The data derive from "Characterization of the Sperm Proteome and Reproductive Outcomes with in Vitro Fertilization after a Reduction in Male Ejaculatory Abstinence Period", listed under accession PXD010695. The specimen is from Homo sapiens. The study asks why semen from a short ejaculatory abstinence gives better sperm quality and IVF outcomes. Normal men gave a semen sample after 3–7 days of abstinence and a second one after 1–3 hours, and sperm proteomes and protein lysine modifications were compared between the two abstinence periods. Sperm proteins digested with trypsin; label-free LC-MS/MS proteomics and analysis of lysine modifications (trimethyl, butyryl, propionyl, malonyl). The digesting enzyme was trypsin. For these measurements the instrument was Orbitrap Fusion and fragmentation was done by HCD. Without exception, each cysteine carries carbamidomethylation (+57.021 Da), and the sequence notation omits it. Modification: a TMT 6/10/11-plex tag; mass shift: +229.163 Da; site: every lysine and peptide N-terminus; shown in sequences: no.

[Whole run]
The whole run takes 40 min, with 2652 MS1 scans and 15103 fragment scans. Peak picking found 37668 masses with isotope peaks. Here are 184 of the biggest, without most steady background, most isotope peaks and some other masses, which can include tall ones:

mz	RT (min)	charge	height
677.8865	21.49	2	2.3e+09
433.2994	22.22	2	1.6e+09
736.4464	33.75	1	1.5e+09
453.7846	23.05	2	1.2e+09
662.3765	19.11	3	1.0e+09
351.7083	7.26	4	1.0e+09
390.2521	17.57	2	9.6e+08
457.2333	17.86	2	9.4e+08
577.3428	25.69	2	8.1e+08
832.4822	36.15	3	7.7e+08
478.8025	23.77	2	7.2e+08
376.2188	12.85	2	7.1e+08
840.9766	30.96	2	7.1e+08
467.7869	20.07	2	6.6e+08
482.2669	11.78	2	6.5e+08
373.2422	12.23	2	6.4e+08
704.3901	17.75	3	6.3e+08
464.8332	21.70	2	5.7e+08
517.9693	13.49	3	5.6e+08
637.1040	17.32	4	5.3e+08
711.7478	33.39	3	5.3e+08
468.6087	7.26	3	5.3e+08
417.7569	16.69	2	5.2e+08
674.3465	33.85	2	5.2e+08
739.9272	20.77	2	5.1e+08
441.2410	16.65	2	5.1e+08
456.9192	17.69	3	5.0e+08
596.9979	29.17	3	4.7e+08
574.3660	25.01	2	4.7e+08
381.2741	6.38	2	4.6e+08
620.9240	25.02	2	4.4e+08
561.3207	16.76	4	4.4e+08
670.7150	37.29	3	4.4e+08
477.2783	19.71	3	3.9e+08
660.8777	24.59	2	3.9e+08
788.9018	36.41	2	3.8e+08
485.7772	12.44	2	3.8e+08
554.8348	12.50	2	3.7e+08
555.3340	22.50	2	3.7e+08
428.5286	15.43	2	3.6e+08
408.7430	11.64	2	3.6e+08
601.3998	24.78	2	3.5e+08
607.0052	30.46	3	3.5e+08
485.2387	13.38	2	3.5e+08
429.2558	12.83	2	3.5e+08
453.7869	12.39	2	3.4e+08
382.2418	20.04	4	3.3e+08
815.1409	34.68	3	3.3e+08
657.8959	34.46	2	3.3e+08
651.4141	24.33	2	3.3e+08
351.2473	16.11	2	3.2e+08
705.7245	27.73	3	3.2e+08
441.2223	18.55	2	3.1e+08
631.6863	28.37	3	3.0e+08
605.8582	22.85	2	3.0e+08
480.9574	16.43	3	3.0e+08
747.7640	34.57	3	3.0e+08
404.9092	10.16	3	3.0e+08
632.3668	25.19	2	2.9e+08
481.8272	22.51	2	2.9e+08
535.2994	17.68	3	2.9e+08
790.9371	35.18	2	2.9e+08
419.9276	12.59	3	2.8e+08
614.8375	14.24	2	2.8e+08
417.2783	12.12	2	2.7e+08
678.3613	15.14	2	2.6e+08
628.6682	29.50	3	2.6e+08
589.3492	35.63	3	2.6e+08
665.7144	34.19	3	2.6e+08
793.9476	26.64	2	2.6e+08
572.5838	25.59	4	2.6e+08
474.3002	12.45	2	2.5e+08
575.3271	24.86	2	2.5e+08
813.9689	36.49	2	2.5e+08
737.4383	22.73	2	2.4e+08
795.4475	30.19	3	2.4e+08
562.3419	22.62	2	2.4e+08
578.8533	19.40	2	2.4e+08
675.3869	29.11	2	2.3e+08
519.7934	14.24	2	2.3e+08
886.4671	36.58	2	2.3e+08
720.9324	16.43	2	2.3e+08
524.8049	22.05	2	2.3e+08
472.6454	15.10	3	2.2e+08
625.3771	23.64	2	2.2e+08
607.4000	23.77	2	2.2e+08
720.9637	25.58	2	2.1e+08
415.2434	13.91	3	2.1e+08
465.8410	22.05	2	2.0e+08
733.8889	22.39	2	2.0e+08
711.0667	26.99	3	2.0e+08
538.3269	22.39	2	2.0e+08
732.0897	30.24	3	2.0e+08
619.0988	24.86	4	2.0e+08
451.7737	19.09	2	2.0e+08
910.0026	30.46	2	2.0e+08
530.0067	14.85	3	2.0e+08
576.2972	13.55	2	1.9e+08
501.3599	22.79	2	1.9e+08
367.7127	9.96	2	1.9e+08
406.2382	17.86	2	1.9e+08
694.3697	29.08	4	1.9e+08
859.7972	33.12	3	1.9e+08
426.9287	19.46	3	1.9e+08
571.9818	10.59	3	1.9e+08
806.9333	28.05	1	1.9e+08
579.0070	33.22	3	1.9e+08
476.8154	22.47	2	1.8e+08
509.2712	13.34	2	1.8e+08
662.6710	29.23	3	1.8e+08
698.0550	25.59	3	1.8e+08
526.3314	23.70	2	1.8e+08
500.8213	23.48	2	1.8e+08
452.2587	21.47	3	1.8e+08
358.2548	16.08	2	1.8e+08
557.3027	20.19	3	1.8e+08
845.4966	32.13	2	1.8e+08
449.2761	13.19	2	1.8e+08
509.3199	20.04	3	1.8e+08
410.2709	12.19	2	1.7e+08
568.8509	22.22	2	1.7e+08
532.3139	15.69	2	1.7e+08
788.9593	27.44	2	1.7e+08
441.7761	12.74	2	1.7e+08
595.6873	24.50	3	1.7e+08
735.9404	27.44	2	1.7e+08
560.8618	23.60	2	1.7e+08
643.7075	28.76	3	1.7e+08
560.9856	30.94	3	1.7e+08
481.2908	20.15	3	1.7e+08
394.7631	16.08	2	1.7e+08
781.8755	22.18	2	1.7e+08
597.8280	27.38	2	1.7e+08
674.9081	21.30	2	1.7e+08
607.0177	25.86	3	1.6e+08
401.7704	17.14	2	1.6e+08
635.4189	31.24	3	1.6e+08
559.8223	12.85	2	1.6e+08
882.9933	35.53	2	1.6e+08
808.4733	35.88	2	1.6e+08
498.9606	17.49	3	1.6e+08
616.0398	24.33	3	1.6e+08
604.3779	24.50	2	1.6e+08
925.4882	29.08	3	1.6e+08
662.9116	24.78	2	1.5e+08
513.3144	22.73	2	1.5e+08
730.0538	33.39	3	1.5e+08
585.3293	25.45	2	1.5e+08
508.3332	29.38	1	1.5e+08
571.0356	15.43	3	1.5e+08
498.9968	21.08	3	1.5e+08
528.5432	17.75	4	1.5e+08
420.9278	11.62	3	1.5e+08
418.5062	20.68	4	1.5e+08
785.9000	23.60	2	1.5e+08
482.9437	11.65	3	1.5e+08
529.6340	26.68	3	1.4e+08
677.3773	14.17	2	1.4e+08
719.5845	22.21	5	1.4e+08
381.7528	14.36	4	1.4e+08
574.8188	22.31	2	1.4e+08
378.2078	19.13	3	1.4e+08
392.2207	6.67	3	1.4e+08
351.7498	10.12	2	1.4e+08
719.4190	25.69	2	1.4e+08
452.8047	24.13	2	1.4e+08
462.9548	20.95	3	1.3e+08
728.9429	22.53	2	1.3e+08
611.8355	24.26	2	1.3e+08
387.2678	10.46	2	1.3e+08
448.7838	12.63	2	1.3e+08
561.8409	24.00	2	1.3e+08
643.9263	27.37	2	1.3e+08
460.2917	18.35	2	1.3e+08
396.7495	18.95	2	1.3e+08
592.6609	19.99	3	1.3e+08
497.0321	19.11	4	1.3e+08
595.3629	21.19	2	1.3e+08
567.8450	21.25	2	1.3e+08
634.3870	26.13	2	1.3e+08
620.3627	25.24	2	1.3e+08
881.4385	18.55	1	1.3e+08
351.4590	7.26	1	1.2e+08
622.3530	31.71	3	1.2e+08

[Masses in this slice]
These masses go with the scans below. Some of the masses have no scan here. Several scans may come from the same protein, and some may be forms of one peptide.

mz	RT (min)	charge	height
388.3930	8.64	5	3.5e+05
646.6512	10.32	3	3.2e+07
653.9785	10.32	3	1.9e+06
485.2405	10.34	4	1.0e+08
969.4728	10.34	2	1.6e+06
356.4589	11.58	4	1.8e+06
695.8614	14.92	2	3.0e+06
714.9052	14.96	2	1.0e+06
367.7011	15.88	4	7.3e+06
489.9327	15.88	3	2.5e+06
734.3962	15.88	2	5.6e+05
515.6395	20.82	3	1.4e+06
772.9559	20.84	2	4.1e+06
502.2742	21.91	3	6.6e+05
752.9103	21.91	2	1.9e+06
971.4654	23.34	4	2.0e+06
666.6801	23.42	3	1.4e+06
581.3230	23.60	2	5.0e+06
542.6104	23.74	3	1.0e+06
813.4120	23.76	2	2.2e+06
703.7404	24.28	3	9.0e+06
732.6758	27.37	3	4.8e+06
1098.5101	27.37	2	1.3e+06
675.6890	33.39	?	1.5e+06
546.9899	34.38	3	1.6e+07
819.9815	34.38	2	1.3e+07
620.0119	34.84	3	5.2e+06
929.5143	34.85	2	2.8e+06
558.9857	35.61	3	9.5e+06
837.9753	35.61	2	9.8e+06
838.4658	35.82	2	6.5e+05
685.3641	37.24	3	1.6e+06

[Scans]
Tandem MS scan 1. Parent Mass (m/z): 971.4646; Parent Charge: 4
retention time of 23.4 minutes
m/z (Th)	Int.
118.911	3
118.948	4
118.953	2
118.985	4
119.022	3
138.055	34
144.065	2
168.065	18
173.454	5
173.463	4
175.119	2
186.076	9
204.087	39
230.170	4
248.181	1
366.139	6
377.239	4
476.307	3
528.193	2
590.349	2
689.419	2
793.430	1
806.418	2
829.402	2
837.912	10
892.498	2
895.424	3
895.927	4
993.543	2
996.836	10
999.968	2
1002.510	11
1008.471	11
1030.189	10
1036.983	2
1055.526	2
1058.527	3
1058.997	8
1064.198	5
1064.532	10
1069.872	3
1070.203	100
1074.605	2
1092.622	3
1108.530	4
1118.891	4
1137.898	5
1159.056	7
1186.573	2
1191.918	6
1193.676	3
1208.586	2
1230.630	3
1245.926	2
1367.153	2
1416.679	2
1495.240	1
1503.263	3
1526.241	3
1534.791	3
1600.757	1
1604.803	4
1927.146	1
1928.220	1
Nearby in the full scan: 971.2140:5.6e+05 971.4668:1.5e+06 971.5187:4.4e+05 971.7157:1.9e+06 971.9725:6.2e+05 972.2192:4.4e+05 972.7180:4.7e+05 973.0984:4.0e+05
Matched peaks: none
Peptide candidates: no peptide assigned

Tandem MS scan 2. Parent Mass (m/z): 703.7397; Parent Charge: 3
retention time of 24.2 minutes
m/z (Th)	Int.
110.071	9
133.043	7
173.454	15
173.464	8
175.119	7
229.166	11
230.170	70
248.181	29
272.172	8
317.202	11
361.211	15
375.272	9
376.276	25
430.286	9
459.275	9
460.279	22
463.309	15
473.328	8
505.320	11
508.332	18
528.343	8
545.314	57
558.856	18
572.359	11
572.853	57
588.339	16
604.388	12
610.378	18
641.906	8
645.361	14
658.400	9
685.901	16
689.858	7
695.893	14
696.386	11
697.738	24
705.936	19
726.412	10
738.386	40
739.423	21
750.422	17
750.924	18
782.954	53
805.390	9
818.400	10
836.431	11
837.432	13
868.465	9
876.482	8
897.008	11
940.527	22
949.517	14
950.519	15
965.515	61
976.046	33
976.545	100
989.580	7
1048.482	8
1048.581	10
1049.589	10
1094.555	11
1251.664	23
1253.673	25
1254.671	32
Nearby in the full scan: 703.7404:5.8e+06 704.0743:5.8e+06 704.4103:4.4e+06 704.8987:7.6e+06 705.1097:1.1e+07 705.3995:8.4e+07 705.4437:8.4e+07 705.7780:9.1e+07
Matched peaks:
- y1 +K, 376.276
- y2 +S, 463.309
- y3 +F, 610.378
- y4 +E, 739.423
- y5 +E, 868.465
- y6 +P, 965.515
- y7 +E, 1094.555
- y8++ +K, 726.412
- y9++ +I, 782.954
- y11++ +LD, 897.008
- b1 +S, 317.202
- b2 +L, 430.286
- b3 +D, 545.314
- b4 +I, 658.400
- b5++ +K, 508.332
- b6++ +E, 572.853
- b8++ +PE, 685.901
- b9++ +E, 750.422
- y4-H2O++, 361.211
- precursor-H2O+++, 697.738
- intact tag, 230.170
- b9++ isotope, 750.924
Peptide candidates:
- SLDIKEPEEFSK: confident

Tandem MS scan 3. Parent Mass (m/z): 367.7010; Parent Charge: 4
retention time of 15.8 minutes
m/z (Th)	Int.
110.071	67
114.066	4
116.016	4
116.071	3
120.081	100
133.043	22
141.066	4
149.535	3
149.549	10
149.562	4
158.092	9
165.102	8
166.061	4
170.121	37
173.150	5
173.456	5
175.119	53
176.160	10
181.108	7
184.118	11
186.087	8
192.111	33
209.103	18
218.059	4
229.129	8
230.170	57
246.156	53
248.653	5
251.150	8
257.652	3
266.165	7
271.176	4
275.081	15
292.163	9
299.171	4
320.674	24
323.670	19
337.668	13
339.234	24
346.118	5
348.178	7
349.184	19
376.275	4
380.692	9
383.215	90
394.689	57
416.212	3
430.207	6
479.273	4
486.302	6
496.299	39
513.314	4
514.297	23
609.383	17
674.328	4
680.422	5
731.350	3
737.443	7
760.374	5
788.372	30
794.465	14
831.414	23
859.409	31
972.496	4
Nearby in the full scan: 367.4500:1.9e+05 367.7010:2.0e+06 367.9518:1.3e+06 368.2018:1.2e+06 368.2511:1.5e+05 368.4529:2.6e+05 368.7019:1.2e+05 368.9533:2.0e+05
Matched peaks:
- y1 +R, 175.119
- y2 +A, 246.156
- y3 +H, 383.215
- y3++, 192.111
- y4 +I, 496.299
- y4++, 248.653
- y5 +L, 609.383
- y6 +A, 680.422
- y7 +G, 737.443
- y8 +G, 794.465
- b1++ +H, 184.118
- b2 +F, 514.297
- b2++, 257.652
- b3 +C, 674.328
- b3++, 337.668
- b4 +G, 731.350
- b5 +G, 788.372
- b5++, 394.689
- b6 +A, 859.409
- b6++, 430.207
- b7 +L, 972.496
- y1-NH3, 158.092
- y2-NH3, 229.129
- y4-NH3, 479.273
- a1, 339.234
- a2, 486.302
- a5, 760.374
- a6, 831.414
- internal-HA-CO, 181.108
- internal-GGA, 186.087
- internal-HA, 209.103
- internal-CG, 218.059
- internal-IH, 251.150
- internal-CGG, 275.081
- internal-GGAL, 299.171
- internal-CGGA, 346.118
- imm(H), 110.071
- imm(F), 120.081
- imm(C(cam)), 133.043
- intact tag, 230.170
Peptide candidates:
- HFCGGALIHAR: confident

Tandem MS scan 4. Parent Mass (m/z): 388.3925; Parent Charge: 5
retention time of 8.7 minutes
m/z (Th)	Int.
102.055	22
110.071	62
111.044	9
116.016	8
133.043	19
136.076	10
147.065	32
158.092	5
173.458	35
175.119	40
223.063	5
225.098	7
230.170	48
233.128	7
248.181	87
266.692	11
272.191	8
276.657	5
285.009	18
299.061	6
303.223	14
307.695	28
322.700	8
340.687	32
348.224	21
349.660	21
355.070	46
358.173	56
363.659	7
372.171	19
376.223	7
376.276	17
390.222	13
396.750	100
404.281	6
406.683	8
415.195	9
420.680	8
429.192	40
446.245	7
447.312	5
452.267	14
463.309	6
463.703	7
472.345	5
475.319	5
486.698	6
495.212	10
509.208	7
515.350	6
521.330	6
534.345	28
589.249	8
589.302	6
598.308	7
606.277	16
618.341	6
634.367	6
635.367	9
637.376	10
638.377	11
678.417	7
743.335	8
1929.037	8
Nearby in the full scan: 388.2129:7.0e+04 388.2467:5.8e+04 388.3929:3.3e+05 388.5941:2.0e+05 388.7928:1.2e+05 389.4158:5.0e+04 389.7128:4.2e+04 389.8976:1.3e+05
Matched peaks:
- y1 +R, 175.119
- y2++ +K, 266.692
- y3++ +Y, 348.224
- y4++ +P, 396.750
- y7++ +NCE, 598.308
- b3 +CTD, 606.277
- b4 +H, 743.335
- b4++, 372.171
- b5++ +N, 429.192
- b6++ +C, 509.208
- y1-NH3, 158.092
- y2-NH3, 515.350
- y3-NH3, 678.417
- y5-H2O++, 452.267
- y7-H2O++, 589.302
- b5-NH3++, 420.680
- imm(E), 102.055
- imm(H), 110.071
- imm(C(cam)), 133.043
- imm(Y), 136.076
- intact tag, 230.170
Peptide candidates:
- CTDHNCEPYKR: confident

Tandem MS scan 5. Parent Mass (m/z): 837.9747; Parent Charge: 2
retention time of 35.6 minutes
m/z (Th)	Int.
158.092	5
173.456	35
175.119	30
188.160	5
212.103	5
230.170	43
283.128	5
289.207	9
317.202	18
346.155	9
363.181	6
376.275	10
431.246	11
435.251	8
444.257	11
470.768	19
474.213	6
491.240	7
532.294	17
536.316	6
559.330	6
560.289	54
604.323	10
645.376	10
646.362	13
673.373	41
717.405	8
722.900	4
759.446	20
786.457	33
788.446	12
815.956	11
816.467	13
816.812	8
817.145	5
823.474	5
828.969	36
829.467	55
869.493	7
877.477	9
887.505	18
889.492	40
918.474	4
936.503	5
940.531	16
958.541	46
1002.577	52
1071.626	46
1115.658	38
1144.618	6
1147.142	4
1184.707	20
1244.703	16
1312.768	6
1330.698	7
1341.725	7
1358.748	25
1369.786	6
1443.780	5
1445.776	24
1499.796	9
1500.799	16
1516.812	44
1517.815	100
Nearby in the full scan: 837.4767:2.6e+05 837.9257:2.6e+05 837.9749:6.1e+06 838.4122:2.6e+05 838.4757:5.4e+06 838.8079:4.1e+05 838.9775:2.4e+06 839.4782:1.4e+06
Matched peaks:
- y1 +R, 175.119
- y3 +GM, 363.181
- y4 +Q, 491.240
- y5 +I, 604.323
- y6 +I, 717.405
- y7 +A, 788.446
- y8 +T, 889.492
- y9 +L, 1002.577
- y10 +I, 1115.658
- y11 +E, 1244.703
- y12 +N, 1358.748
- b1 +S, 317.202
- b2 +N, 431.246
- b3 +E, 560.289
- b4 +I, 673.373
- b5 +L, 786.457
- b6 +T, 887.505
- b7 +A, 958.541
- b8 +I, 1071.626
- b9 +I, 1184.707
- b10 +Q, 1312.768
- b11 +G, 1369.786
- y1-NH3, 158.092
- y3-NH3, 346.155
- y4-NH3, 474.213
- y12-NH3, 1341.725
- b6-H2O, 869.493
- b7-H2O, 940.531
- a1, 289.207
- a3, 532.294
- a4, 645.376
- precursor-H2O++, 828.969
- precursor-NH3++, 829.467
- intact tag, 230.170
Peptide candidates:
- SNEILTAIIQGMR: confident

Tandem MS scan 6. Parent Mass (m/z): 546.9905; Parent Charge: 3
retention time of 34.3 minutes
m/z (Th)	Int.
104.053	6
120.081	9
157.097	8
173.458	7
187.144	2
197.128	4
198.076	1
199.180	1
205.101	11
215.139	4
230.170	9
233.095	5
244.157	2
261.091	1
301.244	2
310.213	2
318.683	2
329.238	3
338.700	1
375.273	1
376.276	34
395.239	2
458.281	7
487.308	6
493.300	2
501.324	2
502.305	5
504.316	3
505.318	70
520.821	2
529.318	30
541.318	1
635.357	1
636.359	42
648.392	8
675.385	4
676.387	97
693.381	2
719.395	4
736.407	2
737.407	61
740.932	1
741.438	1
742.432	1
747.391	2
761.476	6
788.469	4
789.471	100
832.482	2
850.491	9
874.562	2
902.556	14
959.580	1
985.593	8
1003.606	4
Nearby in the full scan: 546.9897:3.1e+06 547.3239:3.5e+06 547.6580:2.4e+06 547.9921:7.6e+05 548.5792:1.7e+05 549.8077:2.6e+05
Matched peaks:
- y1 +K, 376.276
- y2 +E, 505.318
- y3 +M, 636.359
- y3++, 318.683
- y4 +T, 737.407
- y5 +I, 850.491
- b1 +V, 329.238
- b2 +E, 458.281
- b3 +A, 529.318
- b4 +F, 676.387
- b5 +L, 789.471
- b6 +I, 902.556
- b7 +T, 1003.606
- y2-H2O, 487.308
- y2-H2O++, 244.157
- y4-H2O, 719.395
- y5-H2O, 832.482
- b7-H2O, 985.593
- a1, 301.244
- a3, 501.324
- a4, 648.392
- a5, 761.476
- a6, 874.562
- precursor-NH3+++, 541.318
- internal-IT-CO, 187.144
- internal-IT-H2O, 197.128
- internal-TM-CO, 205.101
- internal-IT, 215.139
- internal-TM, 233.095
- internal-ME, 261.091
- imm(M), 104.053
- imm(F), 120.081
- intact tag, 230.170
Peptide candidates:
- VEAFLITMEK: confident

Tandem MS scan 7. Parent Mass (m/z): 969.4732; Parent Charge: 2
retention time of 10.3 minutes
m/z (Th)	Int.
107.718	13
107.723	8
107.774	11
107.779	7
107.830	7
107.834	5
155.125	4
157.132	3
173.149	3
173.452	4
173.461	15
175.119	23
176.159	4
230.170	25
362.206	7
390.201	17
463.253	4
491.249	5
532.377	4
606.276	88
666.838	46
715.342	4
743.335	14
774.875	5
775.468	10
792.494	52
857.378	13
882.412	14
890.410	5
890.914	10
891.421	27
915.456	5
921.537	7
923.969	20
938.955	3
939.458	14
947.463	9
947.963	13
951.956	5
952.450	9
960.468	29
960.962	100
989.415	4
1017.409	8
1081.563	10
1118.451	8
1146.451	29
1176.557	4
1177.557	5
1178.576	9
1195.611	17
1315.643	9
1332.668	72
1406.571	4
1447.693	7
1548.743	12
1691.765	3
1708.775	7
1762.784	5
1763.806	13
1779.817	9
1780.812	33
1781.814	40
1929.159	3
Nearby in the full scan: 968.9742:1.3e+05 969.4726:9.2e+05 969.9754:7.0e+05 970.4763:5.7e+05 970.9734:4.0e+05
Same neutral mass as scan 4, in a different charge state, but 2 min later. Shared peaks include scan 4's b3, b4 and y1.
Matched peaks:
- y1 +R, 175.119
- y2 +K, 532.377
- y4 +PY, 792.494
- y5 +E, 921.537
- y6 +C, 1081.563
- y7 +N, 1195.611
- y8 +H, 1332.668
- y8++, 666.838
- y9 +D, 1447.693
- y10 +T, 1548.743
- y10++, 774.875
- b1 +C, 390.201
- b2 +T, 491.249
- b3 +D, 606.276
- b4 +H, 743.335
- b5 +N, 857.378
- b6 +C, 1017.409
- b7 +E, 1146.451
- b9 +PY, 1406.571
- b10++ +K, 882.412
- y4-NH3, 775.468
- y7-NH3, 1178.576
- y8-NH3, 1315.643
- y9-H2O++, 715.342
- a1, 362.206
- a2, 463.253
- a6, 989.415
- a7, 1118.451
- precursor-H2O++, 960.468
- precursor-NH3++, 960.962
- intact tag, 230.170
Peptide candidates:
- CTDHNCEPYKR: confident

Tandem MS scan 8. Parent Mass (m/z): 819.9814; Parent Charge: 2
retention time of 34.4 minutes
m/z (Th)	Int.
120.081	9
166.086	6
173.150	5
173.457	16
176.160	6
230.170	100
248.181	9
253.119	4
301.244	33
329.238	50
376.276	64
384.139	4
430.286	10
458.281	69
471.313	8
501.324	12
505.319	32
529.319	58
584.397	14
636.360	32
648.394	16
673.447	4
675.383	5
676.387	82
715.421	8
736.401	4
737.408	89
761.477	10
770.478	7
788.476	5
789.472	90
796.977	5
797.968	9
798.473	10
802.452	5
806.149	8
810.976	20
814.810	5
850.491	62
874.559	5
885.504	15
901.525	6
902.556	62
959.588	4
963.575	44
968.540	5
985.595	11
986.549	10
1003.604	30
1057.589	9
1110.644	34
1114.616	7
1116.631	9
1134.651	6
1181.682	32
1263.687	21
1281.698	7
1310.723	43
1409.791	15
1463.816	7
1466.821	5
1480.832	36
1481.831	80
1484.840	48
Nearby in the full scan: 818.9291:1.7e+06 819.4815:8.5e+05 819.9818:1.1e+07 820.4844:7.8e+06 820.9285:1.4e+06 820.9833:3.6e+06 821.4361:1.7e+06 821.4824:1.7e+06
Same neutral mass as scan 6, at another charge and at about the same time. Recurring here: scan 6's b5, b6, b7, y1, y2, y3, y4 and y5.
Matched peaks:
- y1 +K, 376.276
- y2 +E, 505.319
- y3 +M, 636.360
- y4 +T, 737.408
- y5 +I, 850.491
- y6 +L, 963.575
- y7 +F, 1110.644
- y8 +A, 1181.682
- y9 +E, 1310.723
- b1 +V, 329.238
- b2 +E, 458.281
- b3 +A, 529.319
- b4 +F, 676.387
- b5 +L, 789.472
- b6 +I, 902.556
- b7 +T, 1003.604
- b8 +M, 1134.651
- b9 +E, 1263.687
- b7-H2O, 985.595
- b8-H2O, 1116.631
- a1, 301.244
- a2, 430.286
- a3, 501.324
- a4, 648.394
- a5, 761.477
- a6, 874.559
- precursor-H2O++, 810.976
- imm(F), 120.081
- intact tag, 230.170
Peptide candidates:
- VEAFLITMEK: confident

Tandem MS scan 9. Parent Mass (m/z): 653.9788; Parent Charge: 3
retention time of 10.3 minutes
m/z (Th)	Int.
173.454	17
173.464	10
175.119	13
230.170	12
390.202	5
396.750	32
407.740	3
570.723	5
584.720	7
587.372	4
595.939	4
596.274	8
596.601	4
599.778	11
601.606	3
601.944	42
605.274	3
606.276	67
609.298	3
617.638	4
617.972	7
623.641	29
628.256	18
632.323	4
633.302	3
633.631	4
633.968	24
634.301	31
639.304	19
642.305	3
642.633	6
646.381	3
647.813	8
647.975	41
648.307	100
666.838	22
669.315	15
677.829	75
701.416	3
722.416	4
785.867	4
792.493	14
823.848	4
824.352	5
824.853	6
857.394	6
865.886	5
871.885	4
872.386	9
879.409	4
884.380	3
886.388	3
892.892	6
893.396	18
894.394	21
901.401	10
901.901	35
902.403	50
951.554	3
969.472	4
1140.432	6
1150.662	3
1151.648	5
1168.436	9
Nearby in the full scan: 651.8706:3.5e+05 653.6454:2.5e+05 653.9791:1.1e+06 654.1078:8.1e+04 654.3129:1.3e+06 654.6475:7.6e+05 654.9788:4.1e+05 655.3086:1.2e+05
Matched peaks: none
Peptide candidates: no confident match

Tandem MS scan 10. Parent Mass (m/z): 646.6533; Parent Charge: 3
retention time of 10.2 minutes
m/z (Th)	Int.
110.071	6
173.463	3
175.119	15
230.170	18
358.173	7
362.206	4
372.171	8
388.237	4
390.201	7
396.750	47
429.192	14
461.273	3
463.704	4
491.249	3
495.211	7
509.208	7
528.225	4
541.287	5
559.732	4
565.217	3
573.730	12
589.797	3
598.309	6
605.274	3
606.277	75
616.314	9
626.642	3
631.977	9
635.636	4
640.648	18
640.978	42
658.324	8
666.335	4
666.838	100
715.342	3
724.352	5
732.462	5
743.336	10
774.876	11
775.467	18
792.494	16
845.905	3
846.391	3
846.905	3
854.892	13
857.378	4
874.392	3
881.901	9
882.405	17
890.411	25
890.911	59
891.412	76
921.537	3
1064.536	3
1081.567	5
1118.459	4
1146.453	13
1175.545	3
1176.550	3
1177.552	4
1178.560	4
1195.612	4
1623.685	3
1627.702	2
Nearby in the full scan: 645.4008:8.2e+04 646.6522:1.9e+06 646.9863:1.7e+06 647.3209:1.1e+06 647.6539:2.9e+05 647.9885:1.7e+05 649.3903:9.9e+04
The same neutral mass as scan 7, at another charge and at about the same time. Recurring here: scan 7's b7, y1, y4, y5, y6, y7, y8++ and y10++.
Matched peaks:
- y1 +R, 175.119
- y4 +PYK, 792.494
- y4++, 396.750
- y5 +E, 921.537
- y5++, 461.273
- y6 +C, 1081.567
- y6++, 541.287
- y7 +N, 1195.612
- y7++, 598.309
- y8++ +H, 666.838
- y9++ +D, 724.352
- y10++ +T, 774.876
- b1 +C, 390.201
- b2 +T, 491.249
- b3 +D, 606.277
- b4 +H, 743.336
- b4++, 372.171
- b5 +N, 857.378
- b5++, 429.192
- b6++ +C, 509.208
- b7 +E, 1146.453
- b7++, 573.730
- y4-NH3, 775.467
- y4-NH3++, 388.237
- y6-NH3, 1064.536
- y7-NH3++, 589.797
- y8-NH3++, 658.324
- y9-H2O++, 715.342
- b7-NH3++, 565.217
- a1, 362.206
- a7, 1118.459
- precursor-H2O+++, 640.648
- precursor-NH3+++, 640.978
- imm(H), 110.071
- intact tag, 230.170
Peptide candidates:
- CTDHNCEPYKR: confident

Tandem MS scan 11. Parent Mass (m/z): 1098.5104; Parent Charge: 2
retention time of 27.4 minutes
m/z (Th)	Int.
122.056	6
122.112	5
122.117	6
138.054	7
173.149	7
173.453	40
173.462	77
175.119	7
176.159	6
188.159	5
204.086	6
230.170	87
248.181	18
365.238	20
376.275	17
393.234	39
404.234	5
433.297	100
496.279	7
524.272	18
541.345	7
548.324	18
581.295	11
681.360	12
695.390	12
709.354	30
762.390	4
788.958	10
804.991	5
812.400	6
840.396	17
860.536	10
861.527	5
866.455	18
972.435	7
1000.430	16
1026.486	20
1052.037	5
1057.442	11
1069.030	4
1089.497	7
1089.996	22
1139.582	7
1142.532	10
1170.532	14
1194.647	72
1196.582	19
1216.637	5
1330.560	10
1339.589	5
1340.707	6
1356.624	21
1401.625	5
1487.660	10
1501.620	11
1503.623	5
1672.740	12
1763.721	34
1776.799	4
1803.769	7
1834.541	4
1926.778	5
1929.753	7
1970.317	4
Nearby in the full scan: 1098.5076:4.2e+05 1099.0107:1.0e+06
Matched peaks:
- y1 +K, 376.275
- y2 +G, 433.297
- y3 +D, 548.324
- y4 +F, 695.390
- y6 +GN, 866.455
- y7 +C, 1026.486
- y8 +L, 1139.582
- y9 +G, 1196.582
- y10 +C, 1356.624
- y11 +M, 1487.660
- y13 +GQ, 1672.740
- y14 +M, 1803.769
- b1 +Y, 393.234
- b2 +M, 524.272
- b3 +G, 581.295
- b4 +Q, 709.354
- b5 +M, 840.396
- b6 +C, 1000.430
- b7 +G, 1057.442
- b8 +L, 1170.532
- b9 +C, 1330.560
- b11 +GN, 1501.620
- b13 +FD, 1763.721
- y10-NH3, 1339.589
- a1, 365.238
- a2, 496.279
- a4, 681.360
- a5, 812.400
- a6, 972.435
- a8, 1142.532
- precursor-H2O++, 1089.497
- precursor-NH3++, 1089.996
- intact tag, 230.170
Peptide candidates:
- YMGQMCGLCGNFDGK: confident

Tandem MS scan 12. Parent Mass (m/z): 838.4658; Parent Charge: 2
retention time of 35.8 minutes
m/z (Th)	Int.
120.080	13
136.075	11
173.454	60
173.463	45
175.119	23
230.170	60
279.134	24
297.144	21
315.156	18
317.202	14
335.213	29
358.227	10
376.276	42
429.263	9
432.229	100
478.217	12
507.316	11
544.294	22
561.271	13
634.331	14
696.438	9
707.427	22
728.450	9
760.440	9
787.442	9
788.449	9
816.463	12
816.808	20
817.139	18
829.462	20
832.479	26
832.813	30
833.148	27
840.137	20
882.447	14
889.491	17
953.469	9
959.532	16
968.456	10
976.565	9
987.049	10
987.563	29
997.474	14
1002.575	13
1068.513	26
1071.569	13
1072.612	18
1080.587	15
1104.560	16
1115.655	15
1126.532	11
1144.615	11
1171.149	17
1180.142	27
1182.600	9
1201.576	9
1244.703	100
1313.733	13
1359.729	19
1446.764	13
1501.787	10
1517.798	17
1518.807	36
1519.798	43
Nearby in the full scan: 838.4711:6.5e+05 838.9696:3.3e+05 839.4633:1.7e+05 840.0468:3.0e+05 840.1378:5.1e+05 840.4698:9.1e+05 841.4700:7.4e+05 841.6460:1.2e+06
Compared with scan 5, this peptide measures about 0.98 Da heavier. Shared peaks include that scan's b1, y1, y7, y8, y9, y10 and y11. Moved by the same mass: that scan's b2 to 432.229, b3 to 561.271, b5 to 787.442, b7 to 959.532, b8 to 1072.612.
Matched peaks:
- y1 +R, 175.119
- y7, 788.449
- y8 +T, 889.491
- y9 +L, 1002.575
- y10 +I, 1115.655
- y11 +E, 1244.703
- y12 +N[Deamidated], 1359.729
- b1 +S, 317.202
- b2 +N[Deamidated], 432.229
- b3 +E, 561.271
- b5 +IL, 787.442
- b7 +TA, 959.532
- b8 +I, 1072.612
- b10 +IQ, 1313.733
- precursor-H2O++, 829.462
- intact tag, 230.170
Peptide candidates:
- SN[Deamidated]EILTAIIQGMR: confident

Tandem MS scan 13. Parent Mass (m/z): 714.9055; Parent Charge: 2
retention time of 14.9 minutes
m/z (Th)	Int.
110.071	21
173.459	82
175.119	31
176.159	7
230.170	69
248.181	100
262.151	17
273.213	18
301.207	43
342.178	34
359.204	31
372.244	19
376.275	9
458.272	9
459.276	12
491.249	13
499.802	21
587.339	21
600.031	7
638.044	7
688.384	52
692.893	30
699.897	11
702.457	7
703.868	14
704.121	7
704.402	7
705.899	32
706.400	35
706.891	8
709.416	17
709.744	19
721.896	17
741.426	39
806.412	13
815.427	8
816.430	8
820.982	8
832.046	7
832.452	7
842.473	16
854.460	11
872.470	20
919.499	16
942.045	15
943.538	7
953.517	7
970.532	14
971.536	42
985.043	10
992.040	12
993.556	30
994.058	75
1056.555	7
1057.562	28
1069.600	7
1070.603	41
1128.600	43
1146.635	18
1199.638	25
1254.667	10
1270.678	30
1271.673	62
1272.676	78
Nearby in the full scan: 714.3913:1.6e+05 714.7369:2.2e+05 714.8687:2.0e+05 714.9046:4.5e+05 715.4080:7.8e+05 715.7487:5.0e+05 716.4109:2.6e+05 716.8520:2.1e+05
Matched peaks:
- y1 +R, 175.119
- y2 +S, 262.151
- y3 +P, 359.204
- y4 +V, 458.272
- y7 +PSV, 741.426
- y8 +T, 842.473
- y9 +Q, 970.532
- y10 +S, 1057.562
- y11 +A, 1128.600
- b1 +A, 301.207
- b2 +A, 372.244
- b3 +S, 459.276
- b4 +Q, 587.339
- b5 +T, 688.384
- b7 +PS, 872.470
- b8 +V, 971.536
- b9 +V, 1070.603
- y3-NH3, 342.178
- b7-H2O, 854.460
- b8-H2O, 953.517
- a1, 273.213
- a8, 943.538
- precursor-H2O++, 705.899
- intact tag, 230.170
- precursor-H2O++ isotope, 706.400
Peptide candidates:
- AASQTPSVVPSR: confident

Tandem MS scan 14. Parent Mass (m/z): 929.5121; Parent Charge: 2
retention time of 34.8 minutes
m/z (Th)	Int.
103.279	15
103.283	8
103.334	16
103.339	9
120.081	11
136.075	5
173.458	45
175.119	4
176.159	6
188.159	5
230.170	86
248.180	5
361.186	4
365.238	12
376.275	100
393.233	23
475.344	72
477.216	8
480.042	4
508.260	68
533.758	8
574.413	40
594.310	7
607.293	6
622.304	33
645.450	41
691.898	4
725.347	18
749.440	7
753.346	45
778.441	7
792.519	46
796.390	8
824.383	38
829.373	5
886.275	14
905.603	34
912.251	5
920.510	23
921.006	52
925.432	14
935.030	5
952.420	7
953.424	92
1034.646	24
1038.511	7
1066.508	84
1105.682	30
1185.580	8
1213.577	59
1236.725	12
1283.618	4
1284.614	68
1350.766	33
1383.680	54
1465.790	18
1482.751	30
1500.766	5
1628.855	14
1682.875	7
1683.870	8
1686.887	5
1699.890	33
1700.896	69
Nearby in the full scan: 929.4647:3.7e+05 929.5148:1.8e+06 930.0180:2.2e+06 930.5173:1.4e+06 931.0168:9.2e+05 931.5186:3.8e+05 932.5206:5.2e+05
Matched peaks:
- y1 +K, 376.275
- y2 +V, 475.344
- y3 +V, 574.413
- y4 +A, 645.450
- y5 +F, 792.519
- y6 +L, 905.603
- y7 +E, 1034.646
- y8 +A, 1105.682
- y9 +M, 1236.725
- y10 +N, 1350.766
- y11 +D, 1465.790
- b1 +Y, 393.233
- b2 +D, 508.260
- b3 +N, 622.304
- b4 +M, 753.346
- b5 +A, 824.383
- b6 +E, 953.424
- b7 +L, 1066.508
- b8 +F, 1213.577
- b9 +A, 1284.614
- b10 +V, 1383.680
- b11 +V, 1482.751
- a1, 365.238
- a3, 594.310
- a4, 725.347
- a5, 796.390
- a6, 925.432
- a7, 1038.511
- a8, 1185.580
- precursor-H2O++, 920.510
- precursor-NH3++, 921.006
- imm(F), 120.081
- imm(Y), 136.075
- intact tag, 230.170
Peptide candidates:
- YDNMAELFAVVK: confident

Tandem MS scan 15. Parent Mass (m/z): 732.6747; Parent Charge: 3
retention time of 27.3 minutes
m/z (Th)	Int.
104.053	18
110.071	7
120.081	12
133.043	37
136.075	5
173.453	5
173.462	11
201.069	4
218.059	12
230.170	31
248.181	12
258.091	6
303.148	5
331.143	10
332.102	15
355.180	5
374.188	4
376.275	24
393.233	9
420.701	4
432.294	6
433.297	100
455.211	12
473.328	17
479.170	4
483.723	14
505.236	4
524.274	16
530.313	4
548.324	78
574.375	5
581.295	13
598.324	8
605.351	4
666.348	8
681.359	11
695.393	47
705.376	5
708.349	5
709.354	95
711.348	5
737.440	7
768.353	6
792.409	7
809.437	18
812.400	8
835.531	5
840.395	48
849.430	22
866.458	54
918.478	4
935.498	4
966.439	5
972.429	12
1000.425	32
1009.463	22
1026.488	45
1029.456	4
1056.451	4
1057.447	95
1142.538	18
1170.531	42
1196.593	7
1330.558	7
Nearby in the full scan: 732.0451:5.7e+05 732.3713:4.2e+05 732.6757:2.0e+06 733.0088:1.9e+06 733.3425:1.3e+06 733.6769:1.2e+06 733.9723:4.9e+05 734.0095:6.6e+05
Same neutral mass as scan 11, at another charge and at about the same time. Recurring here: scan 11's b9, y1, y2, y3, y4, y6, y7 and y9.
Matched peaks:
- y1 +K, 376.275
- y2 +G, 433.297
- y3 +D, 548.324
- y4 +F, 695.393
- y5 +N, 809.437
- y6 +G, 866.458
- y7 +C, 1026.488
- y9 +GL, 1196.593
- b1 +Y, 393.233
- b2 +M, 524.274
- b3 +G, 581.295
- b4 +Q, 709.354
- b5 +M, 840.395
- b6 +C, 1000.425
- b7 +G, 1057.447
- b8 +L, 1170.531
- b9 +C, 1330.558
- y3-H2O, 530.313
- y5-NH3, 792.409
- y6-NH3, 849.430
- y7-NH3, 1009.463
- y7-NH3++, 505.236
- a4, 681.359
- a5, 812.400
- a6, 972.429
- a7, 1029.456
- a8, 1142.538
- internal-CG, 218.059
- internal-CGL, 331.143
- internal-CGN, 332.102
- internal-CGNF, 479.170
- imm(M), 104.053
- imm(F), 120.081
- imm(C(cam)), 133.043
- imm(Y), 136.075
- intact tag, 230.170
Peptide candidates:
- YMGQMCGLCGNFDGK: confident

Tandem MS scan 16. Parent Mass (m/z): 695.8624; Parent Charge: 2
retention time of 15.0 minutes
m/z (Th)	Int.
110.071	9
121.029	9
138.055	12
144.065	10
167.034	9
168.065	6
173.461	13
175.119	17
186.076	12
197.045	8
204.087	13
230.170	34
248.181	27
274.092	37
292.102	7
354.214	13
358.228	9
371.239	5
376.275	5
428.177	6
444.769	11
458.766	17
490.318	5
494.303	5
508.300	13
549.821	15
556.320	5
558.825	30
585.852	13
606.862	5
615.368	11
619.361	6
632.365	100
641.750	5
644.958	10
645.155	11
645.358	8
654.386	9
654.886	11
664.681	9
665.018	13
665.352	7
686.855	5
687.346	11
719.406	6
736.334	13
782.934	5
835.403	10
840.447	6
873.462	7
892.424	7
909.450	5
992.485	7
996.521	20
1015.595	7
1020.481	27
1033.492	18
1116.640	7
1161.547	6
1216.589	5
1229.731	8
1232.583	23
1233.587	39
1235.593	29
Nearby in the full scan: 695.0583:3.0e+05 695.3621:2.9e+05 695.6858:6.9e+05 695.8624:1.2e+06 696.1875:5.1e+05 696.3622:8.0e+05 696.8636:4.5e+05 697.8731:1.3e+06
Matched peaks:
- y1 +R, 175.119
- y3 +PV, 371.239
- y5 +GQ, 556.320
- y8 +SMV, 873.462
- y9 +C, 1033.492
- b1 +Q, 358.228
- b4 +CSM, 736.334
- b5 +V, 835.403
- b6 +G, 892.424
- b7 +Q, 1020.481
- y3-NH3, 354.214
- a7, 992.485
- precursor-H2O++, 686.855
- precursor-NH3++, 687.346
- intact tag, 230.170
Peptide candidates:
- QCSMVGQPVR: confident

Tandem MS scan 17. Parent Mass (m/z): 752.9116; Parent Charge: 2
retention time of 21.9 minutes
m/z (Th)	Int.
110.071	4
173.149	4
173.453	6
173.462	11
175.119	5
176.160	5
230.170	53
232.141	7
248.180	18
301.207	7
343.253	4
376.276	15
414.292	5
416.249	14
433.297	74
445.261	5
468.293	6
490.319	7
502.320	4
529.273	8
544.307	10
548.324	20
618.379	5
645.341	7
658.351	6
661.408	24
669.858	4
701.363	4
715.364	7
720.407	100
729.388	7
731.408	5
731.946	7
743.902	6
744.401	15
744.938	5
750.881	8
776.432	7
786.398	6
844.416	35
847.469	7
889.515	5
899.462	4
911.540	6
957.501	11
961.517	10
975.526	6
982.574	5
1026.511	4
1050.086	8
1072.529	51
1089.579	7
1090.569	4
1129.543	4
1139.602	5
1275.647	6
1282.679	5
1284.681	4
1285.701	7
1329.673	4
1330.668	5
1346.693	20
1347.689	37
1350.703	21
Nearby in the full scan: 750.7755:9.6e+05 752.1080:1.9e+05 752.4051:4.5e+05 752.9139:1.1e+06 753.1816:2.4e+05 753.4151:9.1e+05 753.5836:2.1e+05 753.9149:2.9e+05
Matched peaks:
- y1 +K, 376.276
- y2 +G, 433.297
- y3 +N[Deamidated], 548.324
- y4 +L, 661.408
- y5 +D, 776.432
- y6 +A, 847.469
- y7 +N, 961.517
- y8 +Q, 1089.579
- b1 +W, 416.249
- b2 +Q, 544.307
- b3 +N, 658.351
- b4 +A, 729.388
- b5 +D, 844.416
- b6 +L, 957.501
- b7 +N[Deamidated], 1072.529
- b8 +G, 1129.543
- precursor-H2O++, 743.902
- precursor-NH3++, 744.401
- intact tag, 230.170
Peptide candidates:
- WQNADLN[Deamidated]GK: confident

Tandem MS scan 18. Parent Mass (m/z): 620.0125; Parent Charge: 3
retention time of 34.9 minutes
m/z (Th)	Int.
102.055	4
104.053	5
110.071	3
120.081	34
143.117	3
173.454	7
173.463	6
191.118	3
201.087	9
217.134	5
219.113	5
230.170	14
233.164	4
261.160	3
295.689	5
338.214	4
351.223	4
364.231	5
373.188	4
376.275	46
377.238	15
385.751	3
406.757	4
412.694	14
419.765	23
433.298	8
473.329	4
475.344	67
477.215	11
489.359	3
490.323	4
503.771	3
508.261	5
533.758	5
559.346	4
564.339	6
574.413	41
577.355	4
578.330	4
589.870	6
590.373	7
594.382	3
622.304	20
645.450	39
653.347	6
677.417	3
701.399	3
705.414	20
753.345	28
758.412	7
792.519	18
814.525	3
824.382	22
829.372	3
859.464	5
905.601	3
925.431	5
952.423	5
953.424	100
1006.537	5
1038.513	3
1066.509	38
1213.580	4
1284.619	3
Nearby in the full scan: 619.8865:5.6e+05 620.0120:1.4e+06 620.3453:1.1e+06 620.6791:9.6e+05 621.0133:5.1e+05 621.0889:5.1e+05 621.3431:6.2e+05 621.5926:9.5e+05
Same neutral mass as scan 14, in a different charge state and at about the same time. Recurring here: that scan's b8, b9, y1, y2, y3, y4, y5 and y6.
Matched peaks:
- y1 +K, 376.275
- y2 +V, 475.344
- y3 +V, 574.413
- y4 +A, 645.450
- y5 +F, 792.519
- y6 +L, 905.601
- b2 +YD, 508.261
- b3 +N, 622.304
- b4 +M, 753.345
- b5 +A, 824.382
- b6 +E, 953.424
- b7 +L, 1066.509
- b8 +F, 1213.580
- b9 +A, 1284.619
- a6, 925.431
- a7, 1038.513
- internal-FA-CO, 191.118
- internal-AE, 201.087
- internal-FA, 219.113
- internal-LF-CO, 233.164
- internal-LF, 261.160
- imm(E), 102.055
- imm(M), 104.053
- imm(F), 120.081
- intact tag, 230.170
Peptide candidates:
- YDNMAELFAVVK: confident

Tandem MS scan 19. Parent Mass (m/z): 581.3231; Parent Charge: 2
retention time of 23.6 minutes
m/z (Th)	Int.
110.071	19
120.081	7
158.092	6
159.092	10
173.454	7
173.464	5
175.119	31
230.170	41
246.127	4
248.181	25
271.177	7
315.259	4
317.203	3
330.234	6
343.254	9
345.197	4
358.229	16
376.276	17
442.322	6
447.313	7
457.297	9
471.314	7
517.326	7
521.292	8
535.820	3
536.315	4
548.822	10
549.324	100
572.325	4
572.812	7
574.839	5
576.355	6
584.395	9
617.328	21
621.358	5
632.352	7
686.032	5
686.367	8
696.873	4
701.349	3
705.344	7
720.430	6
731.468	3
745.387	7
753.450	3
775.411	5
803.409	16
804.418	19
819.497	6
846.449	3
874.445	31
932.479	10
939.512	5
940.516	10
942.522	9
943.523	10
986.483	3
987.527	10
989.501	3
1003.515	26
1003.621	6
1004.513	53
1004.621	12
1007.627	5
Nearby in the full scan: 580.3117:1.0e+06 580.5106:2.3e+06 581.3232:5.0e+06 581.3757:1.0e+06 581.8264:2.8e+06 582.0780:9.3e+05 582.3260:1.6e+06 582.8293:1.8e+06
Matched peaks:
- y1 +R, 175.119
- y5, 705.344
- y6 +V, 804.418
- b1 +Q, 358.229
- b2 +V, 457.297
- b3 +C, 617.328
- b4 +W, 803.409
- b5 +A, 874.445
- b6 +L, 987.527
- y1-NH3, 158.092
- y2-NH3, 271.177
- a1, 330.234
- a4, 775.411
- a5, 846.449
- precursor-NH3++, 572.812
- imm(W), 159.092
- intact tag, 230.170
Peptide candidates:
- QVCWALR: confident

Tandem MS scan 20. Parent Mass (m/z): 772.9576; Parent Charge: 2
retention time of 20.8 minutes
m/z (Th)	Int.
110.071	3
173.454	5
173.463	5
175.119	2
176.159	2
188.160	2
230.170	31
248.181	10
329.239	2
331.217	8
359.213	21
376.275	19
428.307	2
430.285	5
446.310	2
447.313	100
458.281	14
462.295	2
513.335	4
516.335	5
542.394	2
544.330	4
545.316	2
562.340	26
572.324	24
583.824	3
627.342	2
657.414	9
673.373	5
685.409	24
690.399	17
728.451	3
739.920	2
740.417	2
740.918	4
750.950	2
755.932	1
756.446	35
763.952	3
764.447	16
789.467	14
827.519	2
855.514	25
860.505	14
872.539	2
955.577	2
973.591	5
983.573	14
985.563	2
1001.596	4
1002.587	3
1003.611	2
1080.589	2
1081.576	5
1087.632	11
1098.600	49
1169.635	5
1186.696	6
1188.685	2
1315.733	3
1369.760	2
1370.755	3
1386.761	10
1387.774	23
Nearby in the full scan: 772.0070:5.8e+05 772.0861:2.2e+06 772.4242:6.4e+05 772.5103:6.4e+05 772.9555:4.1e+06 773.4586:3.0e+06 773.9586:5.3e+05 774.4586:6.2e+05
Matched peaks:
- y1 +K, 376.275
- y2 +A, 447.313
- y3 +N[Deamidated], 562.340
- y4 +Q, 690.399
- y5 +V, 789.467
- y6 +A, 860.505
- y7 +L, 973.591
- y8 +N, 1087.632
- y9 +V, 1186.696
- b1 +E, 359.213
- b2 +V, 458.281
- b3 +N, 572.324
- b4 +L, 685.409
- b5 +A, 756.446
- b6 +V, 855.514
- b7 +Q, 983.573
- b8 +N[Deamidated], 1098.600
- b9 +A, 1169.635
- y3-H2O, 544.330
- y3-NH3, 545.316
- y4-NH3, 673.373
- b8-H2O, 1080.589
- b8-NH3, 1081.576
- a1, 331.217
- a2, 430.285
- a4, 657.414
- a5, 728.451
- a6, 827.519
- a7, 955.577
- precursor-H2O++, 763.952
- precursor-NH3++, 764.447
- intact tag, 230.170
Peptide candidates:
- EVNLAVQN[Deamidated]AK: confident

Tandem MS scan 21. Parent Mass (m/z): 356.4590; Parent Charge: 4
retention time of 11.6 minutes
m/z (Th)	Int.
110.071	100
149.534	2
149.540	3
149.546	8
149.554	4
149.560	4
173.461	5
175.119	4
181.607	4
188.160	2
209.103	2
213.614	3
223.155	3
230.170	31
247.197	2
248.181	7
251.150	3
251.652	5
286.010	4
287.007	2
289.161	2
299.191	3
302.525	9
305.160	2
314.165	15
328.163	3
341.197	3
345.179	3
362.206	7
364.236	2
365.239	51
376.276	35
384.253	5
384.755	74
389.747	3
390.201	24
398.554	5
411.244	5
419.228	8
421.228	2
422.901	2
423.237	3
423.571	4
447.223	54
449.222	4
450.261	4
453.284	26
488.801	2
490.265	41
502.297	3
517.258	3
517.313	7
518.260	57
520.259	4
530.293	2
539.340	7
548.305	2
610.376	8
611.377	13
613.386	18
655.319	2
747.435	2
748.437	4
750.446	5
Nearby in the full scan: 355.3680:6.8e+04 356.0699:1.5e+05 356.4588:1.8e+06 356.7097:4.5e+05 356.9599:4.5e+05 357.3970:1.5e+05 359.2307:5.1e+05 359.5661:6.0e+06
Matched peaks:
- y1 +R, 175.119
- y3 +VH, 411.244
- y4++ +K, 384.755
- y6++ +HQ, 517.313
- b1 +C, 390.201
- b3 +HQ, 655.319
- b3++, 328.163
- a1, 362.206
- imm(H), 110.071
- intact tag, 230.170
Peptide candidates:
- CHQKVHR: likely
- CQHKVHR: unlikely

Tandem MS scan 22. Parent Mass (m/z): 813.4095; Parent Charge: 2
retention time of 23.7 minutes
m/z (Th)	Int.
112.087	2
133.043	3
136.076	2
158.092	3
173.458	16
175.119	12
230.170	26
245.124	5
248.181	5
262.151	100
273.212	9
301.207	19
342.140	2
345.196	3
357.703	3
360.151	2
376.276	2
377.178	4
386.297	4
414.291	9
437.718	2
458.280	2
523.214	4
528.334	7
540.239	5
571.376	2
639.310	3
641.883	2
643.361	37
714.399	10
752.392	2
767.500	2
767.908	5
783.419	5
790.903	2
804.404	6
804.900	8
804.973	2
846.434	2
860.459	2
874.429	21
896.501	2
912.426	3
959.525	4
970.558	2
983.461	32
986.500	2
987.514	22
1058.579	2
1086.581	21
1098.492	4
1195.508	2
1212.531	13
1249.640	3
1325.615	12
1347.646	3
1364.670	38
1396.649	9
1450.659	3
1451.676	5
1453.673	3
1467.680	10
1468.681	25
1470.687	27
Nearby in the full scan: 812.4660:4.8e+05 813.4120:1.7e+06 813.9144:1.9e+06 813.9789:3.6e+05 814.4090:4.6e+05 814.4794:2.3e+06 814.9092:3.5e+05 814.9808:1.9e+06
Matched peaks:
- y1 +R, 175.119
- y2 +S, 262.151
- y3 +D, 377.178
- y4 +Y, 540.239
- y5 +V, 639.310
- y6 +L, 752.392
- y7 +C, 912.426
- y8 +A, 983.461
- y9 +D, 1098.492
- y10 +N, 1212.531
- y11 +L, 1325.615
- b1 +A, 301.207
- b2 +L, 414.291
- b3 +N, 528.334
- b4 +D, 643.361
- b5 +A, 714.399
- b6 +C, 874.429
- b7 +L, 987.514
- b8 +V, 1086.581
- b9 +Y, 1249.640
- b10 +D, 1364.670
- y1-NH3, 158.092
- y2-NH3, 245.124
- y3-NH3, 360.151
- y4-NH3, 523.214
- y10-NH3, 1195.508
- b10-NH3, 1347.646
- a1, 273.212
- a2, 386.297
- a6, 846.434
- precursor-H2O++, 804.404
- precursor-NH3++, 804.900
- imm(R-NH3), 112.087
- imm(C(cam)), 133.043
- imm(Y), 136.076
- intact tag, 230.170
Peptide candidates:
- ALNDACLVYDSR: confident

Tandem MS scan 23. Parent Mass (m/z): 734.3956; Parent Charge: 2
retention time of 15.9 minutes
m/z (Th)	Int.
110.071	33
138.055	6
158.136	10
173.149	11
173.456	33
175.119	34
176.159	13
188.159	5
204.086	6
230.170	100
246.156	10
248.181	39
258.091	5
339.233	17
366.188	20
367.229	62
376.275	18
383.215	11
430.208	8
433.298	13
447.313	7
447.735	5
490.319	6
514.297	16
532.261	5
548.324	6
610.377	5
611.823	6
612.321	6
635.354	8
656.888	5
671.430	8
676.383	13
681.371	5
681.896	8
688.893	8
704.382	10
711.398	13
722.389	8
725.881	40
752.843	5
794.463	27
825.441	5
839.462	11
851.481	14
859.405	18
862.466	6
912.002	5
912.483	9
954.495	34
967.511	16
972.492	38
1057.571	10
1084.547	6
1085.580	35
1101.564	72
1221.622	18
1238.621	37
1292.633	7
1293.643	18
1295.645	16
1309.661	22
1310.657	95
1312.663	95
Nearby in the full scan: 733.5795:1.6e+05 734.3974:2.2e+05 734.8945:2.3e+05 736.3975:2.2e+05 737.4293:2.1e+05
Same neutral mass as scan 3, at another charge and at about the same time. The peaks in common include scan 3's b2, b6, b6++, b7, y1, y2, y3 and y8.
Matched peaks:
- y1 +R, 175.119
- y2 +A, 246.156
- y3 +H, 383.215
- y8, 794.463
- y9 +C, 954.495
- y10 +F, 1101.564
- b1 +H, 367.229
- b2 +F, 514.297
- b6, 859.405
- b6++, 430.208
- b7 +L, 972.492
- b8 +I, 1085.580
- b9++ +H, 611.823
- y3-NH3, 366.188
- a1, 339.233
- precursor-NH3++, 725.881
- imm(H), 110.071
- intact tag, 230.170
- b9++ isotope, 612.321
Peptide candidates:
- HFCGGALIHAR: confident

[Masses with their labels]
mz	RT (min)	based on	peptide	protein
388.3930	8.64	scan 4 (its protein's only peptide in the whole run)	CTDHNCEPYKR	ZPBP (rests on one peptide)
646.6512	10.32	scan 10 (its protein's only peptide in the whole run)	CTDHNCEPYKR	ZPBP (rests on one peptide)
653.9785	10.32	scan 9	unknown	-
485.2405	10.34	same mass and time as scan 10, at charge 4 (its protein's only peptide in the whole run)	CTDHNCEPYKR	ZPBP (rests on one peptide)
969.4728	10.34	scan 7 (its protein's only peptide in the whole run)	CTDHNCEPYKR	ZPBP (rests on one peptide)
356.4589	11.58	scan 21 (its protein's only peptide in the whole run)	CHQKVHR (uncertain)	GOLGA8A (or a close relative), if the peptide is right (rests on one peptide)
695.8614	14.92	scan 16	QCSMVGQPVR	MUC6
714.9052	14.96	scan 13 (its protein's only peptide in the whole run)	AASQTPSVVPSR	CCDC166 (rests on one peptide)
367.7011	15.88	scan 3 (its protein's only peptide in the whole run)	HFCGGALIHAR	AZU1 (rests on one peptide)
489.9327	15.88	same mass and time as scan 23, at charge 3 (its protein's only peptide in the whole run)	HFCGGALIHAR	AZU1 (rests on one peptide)
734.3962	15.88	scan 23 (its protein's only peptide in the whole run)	HFCGGALIHAR	AZU1 (rests on one peptide)
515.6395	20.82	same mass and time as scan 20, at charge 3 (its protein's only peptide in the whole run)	EVNLAVQN[Deamidated]AK	ALDH9A1 (rests on one peptide)
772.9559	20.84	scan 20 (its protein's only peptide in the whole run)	EVNLAVQN[Deamidated]AK	ALDH9A1 (rests on one peptide)
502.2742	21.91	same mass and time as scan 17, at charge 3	WQNADLN[Deamidated]GK	IDE
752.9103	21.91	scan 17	WQNADLN[Deamidated]GK	IDE
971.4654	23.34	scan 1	unknown	-
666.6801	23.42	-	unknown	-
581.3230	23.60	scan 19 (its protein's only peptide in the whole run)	QVCWALR	TNPO3 (rests on one peptide)
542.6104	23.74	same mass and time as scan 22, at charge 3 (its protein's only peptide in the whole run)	ALNDACLVYDSR	CFAP61 (rests on one peptide)
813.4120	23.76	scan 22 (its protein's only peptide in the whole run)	ALNDACLVYDSR	CFAP61 (rests on one peptide)
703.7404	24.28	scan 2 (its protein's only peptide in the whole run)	SLDIKEPEEFSK	FSD1L (rests on one peptide)
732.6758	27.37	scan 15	YMGQMCGLCGNFDGK	MUC6
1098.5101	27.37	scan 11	YMGQMCGLCGNFDGK	MUC6
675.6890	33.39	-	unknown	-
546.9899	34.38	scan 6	VEAFLITMEK	IDE
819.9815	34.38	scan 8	VEAFLITMEK	IDE
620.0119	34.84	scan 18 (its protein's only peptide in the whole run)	YDNMAELFAVVK	VPS28 (rests on one peptide)
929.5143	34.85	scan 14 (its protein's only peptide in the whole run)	YDNMAELFAVVK	VPS28 (rests on one peptide)
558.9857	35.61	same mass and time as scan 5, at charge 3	SNEILTAIIQGMR	KPNB1
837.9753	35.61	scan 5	SNEILTAIIQGMR	KPNB1
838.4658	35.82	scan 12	SN[Deamidated]EILTAIIQGMR	KPNB1
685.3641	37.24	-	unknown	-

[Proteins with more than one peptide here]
- Scans 6, 8 and 17: 2 peptides of Insulin-degrading enzyme (IDE, P14735). These scans cover residues 513-521 and 863-872 of its 1019 residues.
- Scans 11, 15 and 16: 2 peptides of Mucin-6 (MUC6, Q6W4X9). These scans cover residues 168-182 and 280-289 of its 2439 residues.